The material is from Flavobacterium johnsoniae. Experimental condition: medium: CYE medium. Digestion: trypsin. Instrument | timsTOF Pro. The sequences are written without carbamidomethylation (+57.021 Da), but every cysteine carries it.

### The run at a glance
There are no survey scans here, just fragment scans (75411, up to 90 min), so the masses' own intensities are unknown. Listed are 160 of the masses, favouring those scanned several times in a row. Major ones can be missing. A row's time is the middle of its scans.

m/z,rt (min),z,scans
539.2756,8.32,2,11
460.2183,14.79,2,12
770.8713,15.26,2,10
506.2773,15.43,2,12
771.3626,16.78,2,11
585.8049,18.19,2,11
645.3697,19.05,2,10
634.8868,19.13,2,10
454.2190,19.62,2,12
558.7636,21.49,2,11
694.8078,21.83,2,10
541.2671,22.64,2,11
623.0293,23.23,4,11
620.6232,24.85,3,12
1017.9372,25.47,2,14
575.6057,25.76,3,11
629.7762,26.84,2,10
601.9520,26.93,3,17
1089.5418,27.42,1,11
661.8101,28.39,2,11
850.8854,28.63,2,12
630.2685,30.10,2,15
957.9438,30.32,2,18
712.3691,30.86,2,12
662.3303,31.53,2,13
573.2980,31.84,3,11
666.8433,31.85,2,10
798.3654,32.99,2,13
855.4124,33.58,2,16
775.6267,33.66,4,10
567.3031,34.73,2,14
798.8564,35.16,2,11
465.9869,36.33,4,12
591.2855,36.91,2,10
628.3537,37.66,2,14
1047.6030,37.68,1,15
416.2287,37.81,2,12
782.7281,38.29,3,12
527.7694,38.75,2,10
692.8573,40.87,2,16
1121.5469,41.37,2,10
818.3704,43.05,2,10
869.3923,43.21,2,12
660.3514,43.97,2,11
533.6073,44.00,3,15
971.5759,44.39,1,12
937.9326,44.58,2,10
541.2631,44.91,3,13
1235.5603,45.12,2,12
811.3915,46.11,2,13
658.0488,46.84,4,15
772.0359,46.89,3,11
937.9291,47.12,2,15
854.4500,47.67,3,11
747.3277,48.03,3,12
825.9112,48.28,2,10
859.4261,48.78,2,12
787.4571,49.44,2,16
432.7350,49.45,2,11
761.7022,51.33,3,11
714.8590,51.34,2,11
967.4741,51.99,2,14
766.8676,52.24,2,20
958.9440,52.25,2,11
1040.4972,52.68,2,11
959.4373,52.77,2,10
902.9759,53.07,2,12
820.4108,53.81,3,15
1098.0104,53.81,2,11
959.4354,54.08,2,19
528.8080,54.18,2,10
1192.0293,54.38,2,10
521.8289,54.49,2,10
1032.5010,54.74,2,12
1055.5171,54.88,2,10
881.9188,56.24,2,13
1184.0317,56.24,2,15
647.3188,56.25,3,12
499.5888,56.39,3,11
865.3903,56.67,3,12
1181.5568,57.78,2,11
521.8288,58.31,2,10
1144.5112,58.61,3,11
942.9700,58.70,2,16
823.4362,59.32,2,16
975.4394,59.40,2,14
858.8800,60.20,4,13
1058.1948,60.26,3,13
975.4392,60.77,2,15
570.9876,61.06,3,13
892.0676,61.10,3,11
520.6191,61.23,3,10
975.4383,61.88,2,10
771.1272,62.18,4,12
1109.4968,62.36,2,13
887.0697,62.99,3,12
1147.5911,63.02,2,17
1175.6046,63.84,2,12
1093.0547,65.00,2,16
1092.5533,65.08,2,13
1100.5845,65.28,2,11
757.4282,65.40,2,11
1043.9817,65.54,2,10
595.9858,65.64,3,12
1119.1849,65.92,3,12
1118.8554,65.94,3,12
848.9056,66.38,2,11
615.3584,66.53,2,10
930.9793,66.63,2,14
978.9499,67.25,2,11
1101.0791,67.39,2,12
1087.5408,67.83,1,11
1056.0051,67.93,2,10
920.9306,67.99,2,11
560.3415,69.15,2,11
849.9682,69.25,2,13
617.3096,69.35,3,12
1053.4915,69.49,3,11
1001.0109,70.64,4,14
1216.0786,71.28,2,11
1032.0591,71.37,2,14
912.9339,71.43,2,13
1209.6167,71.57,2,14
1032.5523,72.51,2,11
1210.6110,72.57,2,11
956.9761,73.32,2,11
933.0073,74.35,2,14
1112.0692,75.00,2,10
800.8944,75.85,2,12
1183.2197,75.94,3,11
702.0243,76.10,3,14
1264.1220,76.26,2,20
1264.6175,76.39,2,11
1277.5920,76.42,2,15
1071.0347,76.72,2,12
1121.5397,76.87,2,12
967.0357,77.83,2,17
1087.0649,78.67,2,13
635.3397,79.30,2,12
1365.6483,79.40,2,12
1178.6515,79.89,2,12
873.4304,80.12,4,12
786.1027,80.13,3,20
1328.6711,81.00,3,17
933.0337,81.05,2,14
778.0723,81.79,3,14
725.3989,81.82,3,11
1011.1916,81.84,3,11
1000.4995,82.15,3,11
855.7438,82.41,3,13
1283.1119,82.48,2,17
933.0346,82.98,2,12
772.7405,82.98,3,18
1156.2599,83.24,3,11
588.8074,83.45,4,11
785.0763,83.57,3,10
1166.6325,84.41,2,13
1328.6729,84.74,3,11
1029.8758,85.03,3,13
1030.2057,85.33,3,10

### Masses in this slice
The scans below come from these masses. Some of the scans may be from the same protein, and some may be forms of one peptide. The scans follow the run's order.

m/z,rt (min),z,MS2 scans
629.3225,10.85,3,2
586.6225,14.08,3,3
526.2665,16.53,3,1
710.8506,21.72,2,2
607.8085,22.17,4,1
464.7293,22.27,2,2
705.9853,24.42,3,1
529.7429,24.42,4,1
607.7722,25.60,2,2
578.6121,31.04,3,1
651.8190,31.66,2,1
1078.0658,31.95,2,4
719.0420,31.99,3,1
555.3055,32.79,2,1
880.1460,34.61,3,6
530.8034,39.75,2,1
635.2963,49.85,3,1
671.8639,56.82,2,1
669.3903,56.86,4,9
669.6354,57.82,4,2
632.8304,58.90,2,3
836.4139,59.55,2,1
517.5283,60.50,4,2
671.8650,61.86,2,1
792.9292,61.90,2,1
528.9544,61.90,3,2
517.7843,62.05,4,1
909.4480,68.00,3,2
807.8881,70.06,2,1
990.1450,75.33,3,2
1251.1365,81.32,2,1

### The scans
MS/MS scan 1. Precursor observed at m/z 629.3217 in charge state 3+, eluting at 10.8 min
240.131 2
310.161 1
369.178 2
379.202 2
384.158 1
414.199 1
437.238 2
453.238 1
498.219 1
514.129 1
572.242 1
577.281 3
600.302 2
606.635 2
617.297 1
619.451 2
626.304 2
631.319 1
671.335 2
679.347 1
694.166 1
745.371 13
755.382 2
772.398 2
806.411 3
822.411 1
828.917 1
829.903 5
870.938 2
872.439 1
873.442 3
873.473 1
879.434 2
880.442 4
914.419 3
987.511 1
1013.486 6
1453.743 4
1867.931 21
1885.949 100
Likeliest peptide: KTDSPAAENVKPAAEETK (99%)
From: Uncharacterized protein (SAMN05444388_102164, A0A1M5ILU5)
Fragment ions: 414.199 [b4-H2O+], 437.238 [y8++], 577.281 [y5+], 600.302 [b6+], 671.335 [b7+], 679.347 [y13++], 745.371 [y7+], 755.382 [b15++], 828.917 [y16++], 873.473 [y8+], 879.434 [y17++], 914.419 [b9+], 1013.486 [b10+], 1885.949 [prec+]

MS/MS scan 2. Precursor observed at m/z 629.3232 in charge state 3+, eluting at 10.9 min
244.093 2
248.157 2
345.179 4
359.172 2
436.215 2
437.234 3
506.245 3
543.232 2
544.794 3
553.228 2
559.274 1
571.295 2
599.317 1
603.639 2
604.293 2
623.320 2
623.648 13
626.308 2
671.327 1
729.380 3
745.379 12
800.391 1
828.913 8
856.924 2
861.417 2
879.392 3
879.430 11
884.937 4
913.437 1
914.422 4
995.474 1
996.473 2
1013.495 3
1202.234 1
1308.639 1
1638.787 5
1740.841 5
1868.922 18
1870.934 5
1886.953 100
Same precursor as scan 1 and at about the same time. The peaks in common include that scan's b7+, b9+, b10+, y7+, y8++, y16++ and y17++.
Likeliest peptide: KTDSPAAENVKPAAEETK (99%)
From: Uncharacterized protein (SAMN05444388_102164, A0A1M5ILU5)
Fragment ions: 248.157 [y2+], 345.179 [b3+], 437.234 [y8++], 506.245 [y4+], 559.274 [y5-H2O+], 571.295 [b11++], 599.317 [y11-H2O++], 623.320 [prec-H2O+++], 623.648 [prec-NH3+++], 671.327 [b7+], 745.379 [y7+], 800.391 [b8+], 828.913 [y16++], 861.417 [b17-H2O++], 879.430 [y17++], 914.422 [b9+], 995.474 [b10-H2O+], 996.473 [b10-NH3+], 1013.495 [b10+], 1638.787 [b16+], 1740.841 [y17-NH3+]

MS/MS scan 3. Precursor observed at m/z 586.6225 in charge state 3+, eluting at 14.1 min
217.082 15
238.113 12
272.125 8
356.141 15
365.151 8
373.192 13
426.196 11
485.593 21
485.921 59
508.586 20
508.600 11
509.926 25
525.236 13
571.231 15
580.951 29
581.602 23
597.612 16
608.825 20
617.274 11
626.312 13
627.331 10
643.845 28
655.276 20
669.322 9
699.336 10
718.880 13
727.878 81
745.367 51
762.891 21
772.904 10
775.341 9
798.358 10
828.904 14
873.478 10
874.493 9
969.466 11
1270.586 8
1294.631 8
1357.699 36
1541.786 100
Compared with scan 1, this peptide measures about 128.10 Da lighter. The peaks in common include scan 1's y7+, y8+ and y16++. Moved by the same mass, divided by the ion's charge: that scan's y8++ to 373.192 (y7++ here).
Likeliest peptide: TDSPAAENVKPAAEETK (90%)
From: Uncharacterized protein (SAMN05444388_102164, A0A1M5ILU5)
Fragment ions: 217.082 [b2+], 272.125 [internal AAE], 373.192 [y7++], 525.236 [b6-H2O+], 580.951 [prec-NH3+++], 643.845 [y12++], 718.880 [y14-H2O++], 727.878 [y14++], 745.367 [y7+], 762.891 [y15-NH3++], 828.904 [y16++], 873.478 [y8+], 1357.699 [y13+], 1541.786 [y15+]

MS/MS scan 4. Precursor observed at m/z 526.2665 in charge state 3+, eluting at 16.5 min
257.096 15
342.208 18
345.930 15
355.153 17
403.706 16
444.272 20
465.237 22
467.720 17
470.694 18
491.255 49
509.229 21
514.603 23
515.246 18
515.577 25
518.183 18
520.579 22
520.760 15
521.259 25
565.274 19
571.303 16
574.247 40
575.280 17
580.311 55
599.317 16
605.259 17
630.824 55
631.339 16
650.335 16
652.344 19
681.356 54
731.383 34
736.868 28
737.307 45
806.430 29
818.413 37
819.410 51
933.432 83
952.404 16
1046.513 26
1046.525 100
Likeliest peptide: SQTTILDSGDQQKR (99%)
From: Hypothetical lipoprotein (Fjoh_1485, A5FJV5)
Fragment ions: 515.246 [y9-NH3++], 571.303 [y10-H2O++], 580.311 [y10++], 630.824 [y11++], 681.356 [y12++], 731.383 [y6+], 736.868 [y13-NH3++], 818.413 [y7+], 933.432 [y8+], 1046.525 [y9+]

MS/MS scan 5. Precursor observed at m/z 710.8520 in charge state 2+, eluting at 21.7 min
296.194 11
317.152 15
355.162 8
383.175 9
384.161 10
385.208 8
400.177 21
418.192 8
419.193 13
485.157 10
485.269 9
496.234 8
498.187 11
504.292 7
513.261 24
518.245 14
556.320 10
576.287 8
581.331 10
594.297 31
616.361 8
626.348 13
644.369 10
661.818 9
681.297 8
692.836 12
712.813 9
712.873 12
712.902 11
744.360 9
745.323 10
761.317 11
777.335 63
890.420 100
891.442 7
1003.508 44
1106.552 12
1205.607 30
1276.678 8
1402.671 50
Likeliest peptide: SQTTILDSGDQQK (90%)
From: Hypothetical lipoprotein (Fjoh_1485, A5FJV5)
Fragment ions: 317.152 [b3+], 400.177 [b4-H2O+], 418.192 [b4+], 513.261 [b5-H2O+], 594.297 [y11-H2O++], 626.348 [b6-H2O+], 644.369 [b6+], 777.335 [y7+], 890.420 [y8+], 1003.508 [y9+], 1205.607 [y11+]

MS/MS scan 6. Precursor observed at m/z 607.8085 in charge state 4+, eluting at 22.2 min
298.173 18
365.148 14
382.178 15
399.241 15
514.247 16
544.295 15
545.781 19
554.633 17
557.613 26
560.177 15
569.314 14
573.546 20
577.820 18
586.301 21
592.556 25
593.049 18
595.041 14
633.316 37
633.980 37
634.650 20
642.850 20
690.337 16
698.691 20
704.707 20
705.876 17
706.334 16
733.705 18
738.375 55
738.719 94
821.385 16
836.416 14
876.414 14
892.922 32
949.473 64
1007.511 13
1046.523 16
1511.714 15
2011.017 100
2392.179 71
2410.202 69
Likeliest peptide: SQTTILDSGDQQKRDELTHQK (90%)
From: Hypothetical lipoprotein (Fjoh_1485, A5FJV5)
Fragment ions: 514.247 [b5-NH3+], 577.820 [y9++], 633.316 [y16+++], 705.876 [y11++], 738.375 [y19+++], 892.922 [y15++], 949.473 [y16++], 2011.017 [y17+]

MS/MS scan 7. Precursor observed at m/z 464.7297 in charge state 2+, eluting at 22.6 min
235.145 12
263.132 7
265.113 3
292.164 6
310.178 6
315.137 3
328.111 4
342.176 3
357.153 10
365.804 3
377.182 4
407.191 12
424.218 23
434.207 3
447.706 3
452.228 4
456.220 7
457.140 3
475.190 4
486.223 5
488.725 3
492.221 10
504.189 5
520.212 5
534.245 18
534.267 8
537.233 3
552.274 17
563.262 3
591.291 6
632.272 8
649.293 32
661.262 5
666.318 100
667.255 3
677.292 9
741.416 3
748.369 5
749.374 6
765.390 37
Likeliest peptide: not identified

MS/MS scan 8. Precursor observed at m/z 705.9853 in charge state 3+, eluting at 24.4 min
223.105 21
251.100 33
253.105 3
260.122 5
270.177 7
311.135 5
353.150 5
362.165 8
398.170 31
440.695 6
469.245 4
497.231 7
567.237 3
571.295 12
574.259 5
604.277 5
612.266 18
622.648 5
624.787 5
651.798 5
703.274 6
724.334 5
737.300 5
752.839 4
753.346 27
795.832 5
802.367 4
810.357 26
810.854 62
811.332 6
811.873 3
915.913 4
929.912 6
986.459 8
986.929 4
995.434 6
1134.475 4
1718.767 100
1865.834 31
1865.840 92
Likeliest peptide: SYFVDGTTIHDHGDAHSEK (90%)
From: Glutaminyl-tRNA synthetase (Fjoh_1741, A5FJ48)
Fragment ions: 223.105 [a2+], 251.100 [b2+], 260.122 [internal GTT], 398.170 [b3+], 440.695 [y8++], 469.245 [a4+], 497.231 [b4+], 612.266 [b5+], 724.334 [y13++], 752.839 [y14++], 810.357 [y15++], 995.434 [y9+], 1718.767 [y16+], 1865.840 [y17+]

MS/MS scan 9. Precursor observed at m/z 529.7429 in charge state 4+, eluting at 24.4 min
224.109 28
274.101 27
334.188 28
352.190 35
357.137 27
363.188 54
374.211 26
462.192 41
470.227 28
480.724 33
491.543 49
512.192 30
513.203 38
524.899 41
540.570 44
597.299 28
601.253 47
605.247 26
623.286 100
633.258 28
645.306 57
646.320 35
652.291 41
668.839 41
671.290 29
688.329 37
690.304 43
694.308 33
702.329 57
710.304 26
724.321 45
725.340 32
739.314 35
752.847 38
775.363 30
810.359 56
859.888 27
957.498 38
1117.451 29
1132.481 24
Likeliest peptide: SYFVDGTTIHDHGDAHSEK (90%)
From: Glutaminyl-tRNA synthetase (Fjoh_1741, A5FJ48)
Fragment ions: 363.188 [y3+], 540.570 [y15+++], 623.286 [y11++], 752.847 [y14++], 810.359 [y15++], 859.888 [y16++], 1132.481 [y10+]

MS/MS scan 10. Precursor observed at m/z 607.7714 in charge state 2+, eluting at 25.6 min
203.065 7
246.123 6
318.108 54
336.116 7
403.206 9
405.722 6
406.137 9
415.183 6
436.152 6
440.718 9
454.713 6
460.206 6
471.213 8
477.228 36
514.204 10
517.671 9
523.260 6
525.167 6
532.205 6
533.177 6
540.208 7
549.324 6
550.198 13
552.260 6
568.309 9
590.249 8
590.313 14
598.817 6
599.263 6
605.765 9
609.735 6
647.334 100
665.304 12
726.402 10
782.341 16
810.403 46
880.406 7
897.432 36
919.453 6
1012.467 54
Likeliest peptide: AMDSYGITNDK (99%)
From: Hypothetical lipoprotein (Fjoh_1485, A5FJV5)
Fragment ions: 203.065 [internal DS], 318.108 [b3+], 460.206 [y4-NH3+], 477.228 [y4+], 550.198 [b5-H2O+], 590.313 [y5+], 599.263 [prec-NH3++], 647.334 [y6+], 810.403 [y7+], 880.406 [y8-NH3+], 897.432 [y8+], 1012.467 [y9+]

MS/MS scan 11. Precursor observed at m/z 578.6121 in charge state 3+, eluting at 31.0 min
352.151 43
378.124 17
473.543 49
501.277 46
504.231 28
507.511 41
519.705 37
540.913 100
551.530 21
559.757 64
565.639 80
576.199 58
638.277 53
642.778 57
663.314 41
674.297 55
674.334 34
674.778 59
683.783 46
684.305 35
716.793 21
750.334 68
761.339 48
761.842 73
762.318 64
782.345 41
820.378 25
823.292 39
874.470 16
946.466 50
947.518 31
Likeliest peptide: IVGVCSGDPVSHESYK (90%)
From: Candidate beta-galactosidase Glycoside hydrolase family 2 (Fjoh_0779, A5FLV7)
Fragment ions: 559.757 [y10++], 663.314 [y5+], 674.297 [y12-H2O++], 674.778 [y12-NH3++], 750.334 [y6+], 761.339 [y14++], 761.842 [y14++ isotope], 946.466 [y8+]

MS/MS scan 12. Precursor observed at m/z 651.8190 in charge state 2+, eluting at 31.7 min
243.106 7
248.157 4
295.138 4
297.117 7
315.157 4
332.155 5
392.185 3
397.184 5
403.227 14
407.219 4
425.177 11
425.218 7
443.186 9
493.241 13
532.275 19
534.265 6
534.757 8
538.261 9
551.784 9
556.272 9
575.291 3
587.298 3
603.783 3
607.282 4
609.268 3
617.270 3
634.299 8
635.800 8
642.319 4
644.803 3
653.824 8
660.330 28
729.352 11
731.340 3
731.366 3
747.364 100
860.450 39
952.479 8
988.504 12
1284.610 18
Likeliest peptide: EANQLSQELDR (99%)
From: GreA/GreB family elongation factor (Fjoh_2193, A5FHU8)
Fragment ions: 297.117 [b3-H2O+], 403.227 [y3+], 425.177 [b4-H2O+], 443.186 [b4+], 532.275 [y4+], 538.261 [b5-H2O+], 551.784 [y9++], 556.272 [b5+], 587.298 [y10++], 642.319 [y5-H2O+], 660.330 [y5+], 729.352 [y6-H2O+], 747.364 [y6+], 860.450 [y7+], 988.504 [y8+]

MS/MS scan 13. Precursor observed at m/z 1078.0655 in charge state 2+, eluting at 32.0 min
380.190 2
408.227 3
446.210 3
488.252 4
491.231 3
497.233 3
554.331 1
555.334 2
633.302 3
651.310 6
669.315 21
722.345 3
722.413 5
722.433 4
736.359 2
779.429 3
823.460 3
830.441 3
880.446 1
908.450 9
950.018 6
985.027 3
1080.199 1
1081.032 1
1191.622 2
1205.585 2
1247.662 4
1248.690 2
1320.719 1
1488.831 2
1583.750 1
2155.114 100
Likeliest peptide: GEAPAATAPAAPAQQTPAPAAPAK (90%)
From: Protein-export membrane protein SecG (SAMN05444388_10151, A0A1M5FQF8)
Fragment ions: 497.233 [b6+], 554.331 [y6+], 651.310 [b8-H2O+], 669.315 [b8+], 722.413 [y8+], 779.429 [y17++], 823.460 [y9+], 880.446 [a11+], 908.450 [b11+], 985.027 [y22++], 1247.662 [y13+], 1583.750 [b18-H2O+], 2155.114 [prec+]

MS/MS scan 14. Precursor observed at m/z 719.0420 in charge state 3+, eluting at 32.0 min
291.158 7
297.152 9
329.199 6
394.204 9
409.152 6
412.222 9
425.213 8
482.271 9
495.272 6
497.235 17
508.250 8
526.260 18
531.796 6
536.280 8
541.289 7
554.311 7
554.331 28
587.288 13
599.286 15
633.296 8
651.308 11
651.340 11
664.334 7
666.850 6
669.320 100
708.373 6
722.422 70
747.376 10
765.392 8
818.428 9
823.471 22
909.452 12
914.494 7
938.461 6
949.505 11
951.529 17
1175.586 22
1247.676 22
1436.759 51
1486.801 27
The same neutral mass as scan 13, at another charge and at about the same time. Recurring here: that scan's b6+, b8+, y6+, y8+, y9+ and y13+.
Likeliest peptide: GEAPAATAPAAPAQQTPAPAAPAK (90%)
From: Protein-export membrane protein SecG (SAMN05444388_10151, A0A1M5FQF8)
Fragment ions: 412.222 [internal PAATA], 425.213 [internal PAQQ], 497.235 [b6+], 526.260 [internal PAQQT], 536.280 [internal PAAPAQ], 554.331 [y6+], 651.308 [b8-H2O+], 651.340 [y14-NH3++], 669.320 [b8+], 722.422 [y8+], 823.471 [y9+], 949.505 [y21++], 951.529 [y10+], 1247.676 [y13+], 1486.801 [y16+]

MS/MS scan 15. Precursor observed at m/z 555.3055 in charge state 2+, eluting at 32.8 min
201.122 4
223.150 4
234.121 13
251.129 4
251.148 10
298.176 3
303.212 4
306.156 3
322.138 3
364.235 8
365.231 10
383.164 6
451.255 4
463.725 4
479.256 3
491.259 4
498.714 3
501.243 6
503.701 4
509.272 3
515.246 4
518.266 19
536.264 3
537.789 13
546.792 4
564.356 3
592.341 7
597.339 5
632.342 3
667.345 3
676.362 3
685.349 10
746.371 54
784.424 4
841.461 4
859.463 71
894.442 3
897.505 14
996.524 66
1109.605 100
Likeliest peptide: LHLDITQNR (99%)
From: Uncharacterized protein (Fjoh_1903, A5FIM8)
Fragment ions: 223.150 [a2+], 251.129 [y4-NH3++], 251.148 [b2+], 364.235 [b3+], 479.256 [b4+], 501.243 [y4-NH3+], 518.266 [y4+], 546.792 [prec-NH3++], 592.341 [b5+], 746.371 [y6+], 841.461 [y7-H2O+], 859.463 [y7+], 996.524 [y8+], 1109.605 [prec+]

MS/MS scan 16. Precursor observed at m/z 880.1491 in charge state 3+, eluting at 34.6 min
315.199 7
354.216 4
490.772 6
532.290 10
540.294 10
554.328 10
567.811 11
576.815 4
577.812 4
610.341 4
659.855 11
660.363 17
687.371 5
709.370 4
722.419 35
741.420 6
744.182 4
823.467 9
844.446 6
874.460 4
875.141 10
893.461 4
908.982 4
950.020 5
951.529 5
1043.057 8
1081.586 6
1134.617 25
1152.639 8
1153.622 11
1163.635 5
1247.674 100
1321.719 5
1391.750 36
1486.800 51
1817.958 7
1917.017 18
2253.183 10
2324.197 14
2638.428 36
Against scan 13, this peptide measures about 483.31 Da heavier. The peaks in common include scan 13's y6+, y8+, y9+ and y13+. Moved by the same mass: that scan's b8+ to 1152.639 (b12+ here), b11+ to 1391.750 (b15+ here).
Likeliest peptide: IIEKGEAPAATAPAAPAQQTPAPAAPAK (90%)
From: Protein-export membrane protein SecG (SAMN05444388_10151, A0A1M5FQF8)
Fragment ions: 315.199 [y3+], 490.772 [b10++], 532.290 [b11-H2O++], 540.294 [y11++], 554.328 [y6+], 567.811 [b12-H2O++], 576.815 [b12++], 659.855 [y14++], 687.371 [b15-H2O++], 722.419 [y8+], 741.420 [b7+], 823.467 [y9+], 844.446 [b18++], 874.460 [prec-NH3+++], 951.529 [y10+], 1043.057 [b22++], 1081.586 [b11+], 1134.617 [b12-H2O+], 1152.639 [b12+], 1153.622 [b25-H2O++], 1247.674 [y13+], 1391.750 [b15+], 1486.800 [y16+], 1917.017 [b20+], 2253.183 [b24+], 2324.197 [b25+], 2638.428 [prec+]

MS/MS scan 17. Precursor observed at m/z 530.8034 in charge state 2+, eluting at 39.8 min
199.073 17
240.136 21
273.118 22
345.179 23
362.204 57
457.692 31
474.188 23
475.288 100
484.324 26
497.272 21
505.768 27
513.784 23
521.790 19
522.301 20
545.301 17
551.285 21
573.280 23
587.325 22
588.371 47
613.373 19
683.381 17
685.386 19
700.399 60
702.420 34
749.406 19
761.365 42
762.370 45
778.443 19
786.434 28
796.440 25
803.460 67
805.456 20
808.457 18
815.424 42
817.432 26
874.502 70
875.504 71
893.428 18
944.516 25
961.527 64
Likeliest peptide: VSATNLLNTK (99%)
From: Hypothetical lipoprotein (Fjoh_1485, A5FJV5)
Fragment ions: 240.136 [b3-H2O+], 345.179 [y3-NH3+], 362.204 [y3+], 475.288 [y4+], 521.790 [prec-H2O++], 588.371 [y5+], 685.386 [y6-NH3+], 702.420 [y6+], 786.434 [y7-NH3+], 803.460 [y7+], 874.502 [y8+], 875.504 [y8+ isotope], 944.516 [y9-NH3+], 961.527 [y9+]

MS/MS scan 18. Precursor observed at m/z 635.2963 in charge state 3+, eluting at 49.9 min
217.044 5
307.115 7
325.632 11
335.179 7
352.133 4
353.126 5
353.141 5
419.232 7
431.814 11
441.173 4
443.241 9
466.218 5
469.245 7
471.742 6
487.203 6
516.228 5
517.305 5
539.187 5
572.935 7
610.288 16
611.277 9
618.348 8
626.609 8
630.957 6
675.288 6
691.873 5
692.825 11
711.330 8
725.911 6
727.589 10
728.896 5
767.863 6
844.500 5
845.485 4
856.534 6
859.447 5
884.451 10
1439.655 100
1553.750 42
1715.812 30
Likeliest peptide: GMYIGYGYDHETTQLR (90%)
From: Type IX secretion system membrane protein, PorP/SprF family (SAMN05444388_101268, A0A1M5G651)
Fragment ions: 352.133 [b3+], 441.173 [internal GYGY], 517.305 [y4+], 610.288 [y10++], 618.348 [y5+], 711.330 [y12-H2O++], 767.863 [y13-H2O++], 884.451 [y7+], 1439.655 [y12+], 1715.812 [y14+]

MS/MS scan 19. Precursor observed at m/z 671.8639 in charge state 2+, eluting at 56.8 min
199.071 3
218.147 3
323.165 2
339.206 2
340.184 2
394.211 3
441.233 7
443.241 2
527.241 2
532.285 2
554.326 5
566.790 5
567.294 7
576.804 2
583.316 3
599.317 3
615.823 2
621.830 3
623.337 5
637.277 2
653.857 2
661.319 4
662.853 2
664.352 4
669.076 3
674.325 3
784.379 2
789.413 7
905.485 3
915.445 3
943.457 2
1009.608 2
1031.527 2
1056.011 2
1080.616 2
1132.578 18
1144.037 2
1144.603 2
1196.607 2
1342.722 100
Likeliest peptide: PITEIKEENAAK (99%)
From: Uncharacterized protein (SAMN05444388_102164, A0A1M5ILU5)
Fragment ions: 218.147 [y2+], 441.233 [b4+], 443.241 [y8-NH3++], 554.326 [b5+], 566.790 [y10++], 623.337 [y11++], 661.319 [y6+], 662.853 [prec-H2O++], 789.413 [y7+], 1031.527 [y9+], 1132.578 [y10+], 1196.607 [b11+], 1342.722 [prec+]

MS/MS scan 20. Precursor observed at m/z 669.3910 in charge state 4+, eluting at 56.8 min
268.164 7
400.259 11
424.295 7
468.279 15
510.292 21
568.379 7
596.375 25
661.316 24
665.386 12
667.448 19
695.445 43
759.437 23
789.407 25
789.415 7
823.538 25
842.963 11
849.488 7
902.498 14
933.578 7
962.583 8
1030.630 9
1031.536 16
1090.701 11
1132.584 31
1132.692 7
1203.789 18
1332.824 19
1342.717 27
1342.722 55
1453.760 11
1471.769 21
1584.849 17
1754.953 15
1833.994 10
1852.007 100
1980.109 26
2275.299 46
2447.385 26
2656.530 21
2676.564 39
Against scan 19, the neutral mass is about 1331.82 Da heavier. Recurring here: that scan's y6+, y7+, y9+ and y10+.
Likeliest peptide: KVTAPVVKPAVIEPITEIKEENAAK (99%)
From: Uncharacterized protein (SAMN05444388_102164, A0A1M5ILU5)
Fragment ions: 268.164 [internal APV], 400.259 [b4+], 424.295 [internal PVVK], 510.292 [internal PAVIE], 568.379 [a6+], 596.375 [b6+], 661.316 [y6+], 667.448 [a7+], 695.445 [b7+], 789.407 [y7+], 823.538 [b8+], 849.488 [y24+++], 902.498 [y8+], 1031.536 [y9+], 1090.701 [b11+], 1132.584 [y10+], 1203.789 [b12+], 1332.824 [b13+], 1342.722 [y12+], 1453.760 [y13-H2O+], 1471.769 [y13+], 1584.849 [y14+], 1754.953 [y16+], 1833.994 [y17-H2O+], 1852.007 [y17+], 1980.109 [y18+], 2275.299 [y21+], 2447.385 [y23+]

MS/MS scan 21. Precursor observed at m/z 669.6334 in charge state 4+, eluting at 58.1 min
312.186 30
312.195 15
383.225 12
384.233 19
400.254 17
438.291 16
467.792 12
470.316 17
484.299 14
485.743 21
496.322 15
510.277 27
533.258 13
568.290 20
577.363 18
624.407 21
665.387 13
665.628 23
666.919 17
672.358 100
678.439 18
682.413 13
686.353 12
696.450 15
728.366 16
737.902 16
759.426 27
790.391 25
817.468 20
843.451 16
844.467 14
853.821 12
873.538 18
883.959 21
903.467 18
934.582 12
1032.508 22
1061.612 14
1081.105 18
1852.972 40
Relative to scan 20, this peptide measures about 0.97 Da heavier. Recurring here: scan 20's b4+. Moved by the same mass: that scan's y7+ to 790.391, y8+ to 903.467, y9+ to 1032.508, y17+ to 1852.972.
Likeliest peptide: KVTAPVVKPAVIEPITEIKEEN[Deamidated]AAK (80%)
From: Uncharacterized protein (SAMN05444388_102164, A0A1M5ILU5), if the peptide is right
Fragment ions: 312.195 [b3-NH3+], 383.225 [b4-NH3+], 400.254 [b4+], 496.322 [b10++], 533.258 [y5+], 665.387 [prec-NH3++++], 666.919 [b13++], 672.358 [y12++], 682.413 [internal PITEIK], 728.366 [y13-NH3++], 759.426 [y21+++], 790.391 [y7+], 903.467 [y8+], 934.582 [b18-H2O++], 1032.508 [y9+], 1081.105 [y20-H2O++], 1852.972 [y17+]

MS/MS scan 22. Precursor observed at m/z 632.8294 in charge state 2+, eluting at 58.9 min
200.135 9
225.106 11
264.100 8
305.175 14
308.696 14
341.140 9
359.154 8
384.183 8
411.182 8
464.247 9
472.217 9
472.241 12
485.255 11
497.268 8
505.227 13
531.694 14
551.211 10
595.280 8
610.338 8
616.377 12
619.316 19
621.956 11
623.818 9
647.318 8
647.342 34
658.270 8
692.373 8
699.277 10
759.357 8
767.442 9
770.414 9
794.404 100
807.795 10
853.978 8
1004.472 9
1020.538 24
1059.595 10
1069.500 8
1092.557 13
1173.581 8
Likeliest peptide: ATANLFNLDASK (90%)
From: Type IX secretion system membrane protein, PorP/SprF family (SAMN05444388_101268, A0A1M5G651)
Fragment ions: 341.140 [b4-NH3+], 623.818 [prec-H2O++], 647.342 [y6+], 794.404 [y7+], 1092.557 [y10+]

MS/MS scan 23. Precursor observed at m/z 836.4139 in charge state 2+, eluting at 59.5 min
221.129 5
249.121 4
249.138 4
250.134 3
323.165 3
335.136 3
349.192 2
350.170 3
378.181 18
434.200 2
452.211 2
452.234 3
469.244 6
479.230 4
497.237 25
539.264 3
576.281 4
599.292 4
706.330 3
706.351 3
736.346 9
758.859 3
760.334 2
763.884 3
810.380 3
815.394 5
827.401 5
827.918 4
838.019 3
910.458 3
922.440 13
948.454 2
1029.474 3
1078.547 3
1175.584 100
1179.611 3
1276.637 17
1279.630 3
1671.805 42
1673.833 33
Likeliest peptide: FTFTPGVSVHSYAMK (99%)
From: Hypothetical lipoprotein (Fjoh_1485, A5FJV5)
Fragment ions: 221.129 [a2+], 249.121 [b2+], 349.192 [y3+], 350.170 [internal TFT], 378.181 [b3-H2O+], 469.244 [a4+], 479.230 [b4-H2O+], 497.237 [b4+], 576.281 [b5-H2O+], 599.292 [y5+], 736.346 [y6+], 827.401 [prec-H2O++], 922.440 [y8+], 1078.547 [y10+], 1175.584 [y11+], 1276.637 [y12+]

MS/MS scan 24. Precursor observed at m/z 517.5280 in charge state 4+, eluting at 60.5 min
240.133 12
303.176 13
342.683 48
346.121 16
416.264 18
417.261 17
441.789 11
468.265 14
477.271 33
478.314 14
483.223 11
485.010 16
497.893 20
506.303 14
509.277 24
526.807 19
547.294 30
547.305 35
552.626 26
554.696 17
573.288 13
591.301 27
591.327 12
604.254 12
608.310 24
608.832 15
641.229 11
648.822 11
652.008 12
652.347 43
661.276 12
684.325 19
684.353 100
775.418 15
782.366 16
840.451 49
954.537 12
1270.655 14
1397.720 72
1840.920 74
Likeliest peptide: ILADEKTDEVLGVHMIGAR (99%)
From: Dihydrolipoyl dehydrogenase (Fjoh_2133, A5FI10)
Fragment ions: 303.176 [y3+], 342.683 [y6++], 346.121 [internal TDE], 416.264 [y4+], 477.271 [y9++], 509.277 [y14+++], 526.807 [y10++], 547.305 [y5+], 591.327 [y11++], 652.008 [y18+++], 684.353 [y6+], 840.451 [y8+], 1397.720 [y13+], 1840.920 [y17+]

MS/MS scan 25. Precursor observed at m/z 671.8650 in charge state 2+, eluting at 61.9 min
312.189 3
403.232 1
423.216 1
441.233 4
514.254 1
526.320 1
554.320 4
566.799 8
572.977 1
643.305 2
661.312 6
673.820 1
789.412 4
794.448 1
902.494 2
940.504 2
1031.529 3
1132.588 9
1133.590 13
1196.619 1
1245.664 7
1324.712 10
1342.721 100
Same precursor as scan 19, but 5 min later. The peaks in common include scan 19's b4+, b5+, b11+, y6+, y7+, y9+, y10+ and y10++.
Likeliest peptide: PITEIKEENAAK (99%)
From: Uncharacterized protein (SAMN05444388_102164, A0A1M5ILU5)
Fragment ions: 312.189 [b3+], 403.232 [y4+], 441.233 [b4+], 514.254 [y5-H2O+], 554.320 [b5+], 566.799 [y10++], 643.305 [y6-H2O+], 661.312 [y6+], 789.412 [y7+], 902.494 [y8+], 940.504 [b8+], 1031.529 [y9+], 1132.588 [y10+], 1196.619 [b11+], 1245.664 [y11+], 1342.721 [prec+]

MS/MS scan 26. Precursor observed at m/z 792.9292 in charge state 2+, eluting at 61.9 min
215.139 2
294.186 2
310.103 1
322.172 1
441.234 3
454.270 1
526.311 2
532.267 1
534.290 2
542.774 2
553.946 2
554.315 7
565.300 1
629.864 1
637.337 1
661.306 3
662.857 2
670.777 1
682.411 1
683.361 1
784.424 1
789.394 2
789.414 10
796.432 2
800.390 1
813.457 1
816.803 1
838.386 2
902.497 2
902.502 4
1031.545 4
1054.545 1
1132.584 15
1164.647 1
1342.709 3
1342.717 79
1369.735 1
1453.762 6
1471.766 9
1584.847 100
Against scan 25, this peptide measures about 242.13 Da heavier. The peaks in common include scan 25's y6+, y7+, y8+, y9+ and y10+. Moved by the same mass: scan 25's b3+ to 554.315 (b5+ here), b4+ to 683.361 (b6+ here), b5+ to 796.432 (b7+ here).
Likeliest peptide: IEPITEIKEENAAK (99%)
From: Uncharacterized protein (SAMN05444388_102164, A0A1M5ILU5)
Fragment ions: 215.139 [a2+], 322.172 [b3-H2O+], 441.234 [internal EPIT], 532.267 [y5+], 554.315 [b5+], 661.306 [y6+], 662.857 [y12-H2O++], 682.411 [internal PITEIK], 683.361 [b6+], 784.424 [prec-NH3++], 789.414 [y7+], 796.432 [b7+], 902.497 [y8+], 1031.545 [y9+], 1132.584 [y10+], 1342.717 [y12+], 1453.762 [y13-H2O+], 1471.766 [y13+], 1584.847 [prec+]

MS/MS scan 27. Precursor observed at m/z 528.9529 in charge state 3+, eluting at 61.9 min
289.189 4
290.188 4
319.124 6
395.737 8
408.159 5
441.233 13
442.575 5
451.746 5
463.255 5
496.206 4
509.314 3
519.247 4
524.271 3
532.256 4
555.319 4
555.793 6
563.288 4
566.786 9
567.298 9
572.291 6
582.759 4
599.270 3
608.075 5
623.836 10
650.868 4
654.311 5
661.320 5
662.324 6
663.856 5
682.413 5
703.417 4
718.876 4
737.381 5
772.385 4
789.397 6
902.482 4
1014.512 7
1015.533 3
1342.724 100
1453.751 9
Same neutral mass as scan 26, at another charge and at about the same time. The peaks in common include scan 26's y6+, y7+, y8+ and y12+.
Likeliest peptide: IEPITEIKEENAAK (80%)
From: Uncharacterized protein (SAMN05444388_102164, A0A1M5ILU5), if the peptide is right
Fragment ions: 289.189 [y3+], 441.233 [internal EPIT], 451.746 [y8++], 566.786 [y10++], 661.320 [y6+], 772.385 [y7-NH3+], 789.397 [y7+], 902.482 [y8+], 1014.512 [y9-NH3+], 1342.724 [y12+], 1453.751 [y13-H2O+]

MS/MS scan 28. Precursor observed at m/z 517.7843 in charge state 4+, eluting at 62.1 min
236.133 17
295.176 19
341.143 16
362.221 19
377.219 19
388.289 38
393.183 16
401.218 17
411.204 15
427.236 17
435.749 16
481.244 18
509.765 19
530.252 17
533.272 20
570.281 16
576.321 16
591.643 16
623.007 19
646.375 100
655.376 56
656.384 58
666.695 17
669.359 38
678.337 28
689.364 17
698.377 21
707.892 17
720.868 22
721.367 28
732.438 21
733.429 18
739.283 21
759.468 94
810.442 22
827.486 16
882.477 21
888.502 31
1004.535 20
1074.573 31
Likeliest peptide: ALIKDNPELADELEEKIK (90%)
From: Protein RecA (recA, A5FLA2)
Fragment ions: 341.143 [internal NPE], 388.289 [y3+], 435.749 [y7-H2O++], 646.375 [y5+], 655.376 [b6+], 698.377 [y12-H2O++], 759.468 [y6+], 888.502 [y7+], 1074.573 [y9+]

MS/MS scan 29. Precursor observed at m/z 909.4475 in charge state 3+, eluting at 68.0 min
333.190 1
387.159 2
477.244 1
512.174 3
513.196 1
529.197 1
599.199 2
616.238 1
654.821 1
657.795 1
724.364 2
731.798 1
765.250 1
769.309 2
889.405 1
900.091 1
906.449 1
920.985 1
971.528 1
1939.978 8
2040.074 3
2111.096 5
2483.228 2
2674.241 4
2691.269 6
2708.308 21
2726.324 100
Likeliest peptide: QDGNNSAVTGGIGSEHLTDIANTIDVK (60%)
From: DUF3570 domain-containing protein (Fjoh_3759, A5FDE8), if the peptide is right
Fragment ions: 512.174 [b5-NH3+], 529.197 [b5+], 599.199 [b6-NH3+], 616.238 [b6+], 769.309 [b8-NH3+], 2040.074 [y20+], 2111.096 [y21+], 2483.228 [y25+], 2726.324 [prec+]

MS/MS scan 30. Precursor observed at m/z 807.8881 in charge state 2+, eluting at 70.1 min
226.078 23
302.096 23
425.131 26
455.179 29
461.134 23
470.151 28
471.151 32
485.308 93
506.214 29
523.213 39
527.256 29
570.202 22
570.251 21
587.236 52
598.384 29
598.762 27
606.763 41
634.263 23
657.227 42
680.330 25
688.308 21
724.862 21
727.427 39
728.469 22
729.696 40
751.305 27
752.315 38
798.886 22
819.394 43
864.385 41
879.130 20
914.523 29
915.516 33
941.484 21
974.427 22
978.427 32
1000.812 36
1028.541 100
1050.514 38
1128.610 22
Likeliest peptide: ENDEVDWELPAGIK (90%)
From: GreA/GreB family elongation factor (Fjoh_2193, A5FHU8)
Fragment ions: 226.078 [b2-H2O+], 470.151 [b4-H2O+], 485.308 [y5+], 570.202 [b5-NH3+], 587.236 [b5+], 598.384 [y6+], 727.427 [y7+], 798.886 [prec-H2O++], 1028.541 [y9+]

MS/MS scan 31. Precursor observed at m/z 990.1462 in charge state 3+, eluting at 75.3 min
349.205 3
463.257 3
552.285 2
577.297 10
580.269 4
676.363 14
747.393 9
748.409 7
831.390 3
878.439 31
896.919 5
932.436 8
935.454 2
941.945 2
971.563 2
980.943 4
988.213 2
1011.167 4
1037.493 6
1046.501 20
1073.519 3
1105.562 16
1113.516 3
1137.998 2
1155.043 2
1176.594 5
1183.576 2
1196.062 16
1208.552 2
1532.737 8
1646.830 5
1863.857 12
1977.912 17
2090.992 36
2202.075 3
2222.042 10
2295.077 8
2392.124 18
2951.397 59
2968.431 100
Likeliest peptide: FDGFIQDEQKNPLEMANIMAVNNTTK (99%)
From: Hypothetical lipoprotein (Fjoh_1485, A5FJV5)
Fragment ions: 349.205 [y3+], 463.257 [y4+], 552.285 [a5+], 577.297 [y5+], 580.269 [b5+], 676.363 [y6+], 747.393 [y7+], 831.390 [b14++], 878.439 [y8+], 896.919 [b15++], 932.436 [b16++], 980.943 [b17-NH3++], 1037.493 [b18-NH3++], 1073.519 [y19++], 1105.562 [y10+], 1176.594 [y11+], 1208.552 [b10+], 1532.737 [b13+], 1646.830 [y15+], 1863.857 [b16+], 1977.912 [b17+], 2090.992 [b18+], 2222.042 [b19+], 2392.124 [b21+], 2968.431 [prec+]

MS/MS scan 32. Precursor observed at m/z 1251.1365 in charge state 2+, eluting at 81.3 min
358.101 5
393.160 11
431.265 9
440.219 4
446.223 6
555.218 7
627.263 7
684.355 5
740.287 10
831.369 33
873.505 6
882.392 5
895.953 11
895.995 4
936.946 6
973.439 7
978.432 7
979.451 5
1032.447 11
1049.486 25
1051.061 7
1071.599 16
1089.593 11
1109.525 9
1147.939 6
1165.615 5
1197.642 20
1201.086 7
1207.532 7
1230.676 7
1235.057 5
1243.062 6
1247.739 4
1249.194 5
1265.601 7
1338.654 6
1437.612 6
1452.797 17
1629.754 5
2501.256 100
Likeliest peptide: NNYYYIFAPAGGVPTGWQTILR (90%)
From: Candidate beta-xylosidase/alpha-L-arabinofuranosidase Glycoside hydrolase family 43 (Fjoh_4249, A5FC13)
Fragment ions: 440.219 [internal YYI], 555.218 [b4+], 831.369 [b6+], 873.505 [y7+], 978.432 [b7+], 1032.447 [b8-NH3+], 1049.486 [b8+], 1071.599 [y9+], 1452.797 [y14+], 2501.256 [prec+]

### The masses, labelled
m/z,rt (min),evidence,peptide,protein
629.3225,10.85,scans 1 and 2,KTDSPAAENVKPAAEETK,Uncharacterized protein (A0A1M5ILU5)
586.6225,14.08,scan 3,TDSPAAENVKPAAEETK,Uncharacterized protein (A0A1M5ILU5)
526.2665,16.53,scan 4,SQTTILDSGDQQKR,Hypothetical lipoprotein (A5FJV5)
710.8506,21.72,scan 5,SQTTILDSGDQQK,Hypothetical lipoprotein (A5FJV5)
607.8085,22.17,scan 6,SQTTILDSGDQQKRDELTHQK,Hypothetical lipoprotein (A5FJV5)
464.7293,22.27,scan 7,unassigned,-
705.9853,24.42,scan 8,SYFVDGTTIHDHGDAHSEK,Glutaminyl-tRNA synthetase (A5FJ48)
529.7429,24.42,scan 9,SYFVDGTTIHDHGDAHSEK,Glutaminyl-tRNA synthetase (A5FJ48)
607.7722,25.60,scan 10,AMDSYGITNDK,Hypothetical lipoprotein (A5FJV5)
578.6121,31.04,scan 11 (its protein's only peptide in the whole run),IVGVCSGDPVSHESYK,Candidate beta-galactosidase Glycoside hydrolase family 2 (A5FLV7) (rests on one peptide)
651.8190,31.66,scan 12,EANQLSQELDR,GreA/GreB family elongation factor (A5FHU8)
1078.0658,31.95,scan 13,GEAPAATAPAAPAQQTPAPAAPAK,Protein-export membrane protein SecG (A0A1M5FQF8)
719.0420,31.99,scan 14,GEAPAATAPAAPAQQTPAPAAPAK,Protein-export membrane protein SecG (A0A1M5FQF8)
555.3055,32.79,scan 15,LHLDITQNR,Uncharacterized protein (A5FIM8)
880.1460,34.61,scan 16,IIEKGEAPAATAPAAPAQQTPAPAAPAK,Protein-export membrane protein SecG (A0A1M5FQF8)
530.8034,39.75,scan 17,VSATNLLNTK,Hypothetical lipoprotein (A5FJV5)
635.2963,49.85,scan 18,GMYIGYGYDHETTQLR,"Type IX secretion system membrane protein, PorP/SprF family (A0A1M5G651)"
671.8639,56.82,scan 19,PITEIKEENAAK,Uncharacterized protein (A0A1M5ILU5)
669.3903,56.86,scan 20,KVTAPVVKPAVIEPITEIKEENAAK,Uncharacterized protein (A0A1M5ILU5)
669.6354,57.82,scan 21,KVTAPVVKPAVIEPITEIKEEN[Deamidated]AAK (uncertain),"Uncharacterized protein (A0A1M5ILU5), if the peptide is right"
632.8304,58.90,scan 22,ATANLFNLDASK,"Type IX secretion system membrane protein, PorP/SprF family (A0A1M5G651)"
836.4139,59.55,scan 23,FTFTPGVSVHSYAMK,Hypothetical lipoprotein (A5FJV5)
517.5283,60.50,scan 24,ILADEKTDEVLGVHMIGAR,Dihydrolipoyl dehydrogenase (A5FI10)
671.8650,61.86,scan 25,PITEIKEENAAK,Uncharacterized protein (A0A1M5ILU5)
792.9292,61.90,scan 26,IEPITEIKEENAAK,Uncharacterized protein (A0A1M5ILU5)
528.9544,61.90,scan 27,IEPITEIKEENAAK (uncertain),"Uncharacterized protein (A0A1M5ILU5), if the peptide is right"
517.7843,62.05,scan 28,ALIKDNPELADELEEKIK,recA
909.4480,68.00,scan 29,QDGNNSAVTGGIGSEHLTDIANTIDVK (uncertain),"DUF3570 domain-containing protein (A5FDE8), if the peptide is right"
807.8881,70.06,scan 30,ENDEVDWELPAGIK,GreA/GreB family elongation factor (A5FHU8)
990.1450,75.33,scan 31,FDGFIQDEQKNPLEMANIMAVNNTTK,Hypothetical lipoprotein (A5FJV5)
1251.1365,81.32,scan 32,NNYYYIFAPAGGVPTGWQTILR,Candidate beta-xylosidase/alpha-L-arabinofuranosidase Glycoside hydrolase family 43 (A5FC13)

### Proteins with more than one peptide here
- Scans 1, 2, 3, 19, 20, 25 and 26: 5 peptides of Uncharacterized protein (SAMN05444388_102164, A0A1M5ILU5). These scans cover residues 12-29 and 90-114 of its 206 residues. Scans 21 and 27 may belong here too.
- Scans 4, 5, 6, 10, 17, 23 and 31: 7 peptides of Hypothetical lipoprotein (Fjoh_1485, A5FJV5). These scans cover residues 23-59, 357-377, 579-593 and 854-863 of its 895 residues.
- Scans 12 and 30: 2 peptides of GreA/GreB family elongation factor (Fjoh_2193, A5FHU8). These scans cover residues 30-40 and 103-116 of its 132 residues.
- Scans 13, 14 and 16: 2 peptides of Protein-export membrane protein SecG (SAMN05444388_10151, A0A1M5FQF8). These scans cover residues 85-112 of its 112 residues.
- Scans 18 and 22: 2 peptides of Type IX secretion system membrane protein, PorP/SprF family (SAMN05444388_101268, A0A1M5G651). These scans cover residues 118-129 and 260-275 of its 303 residues.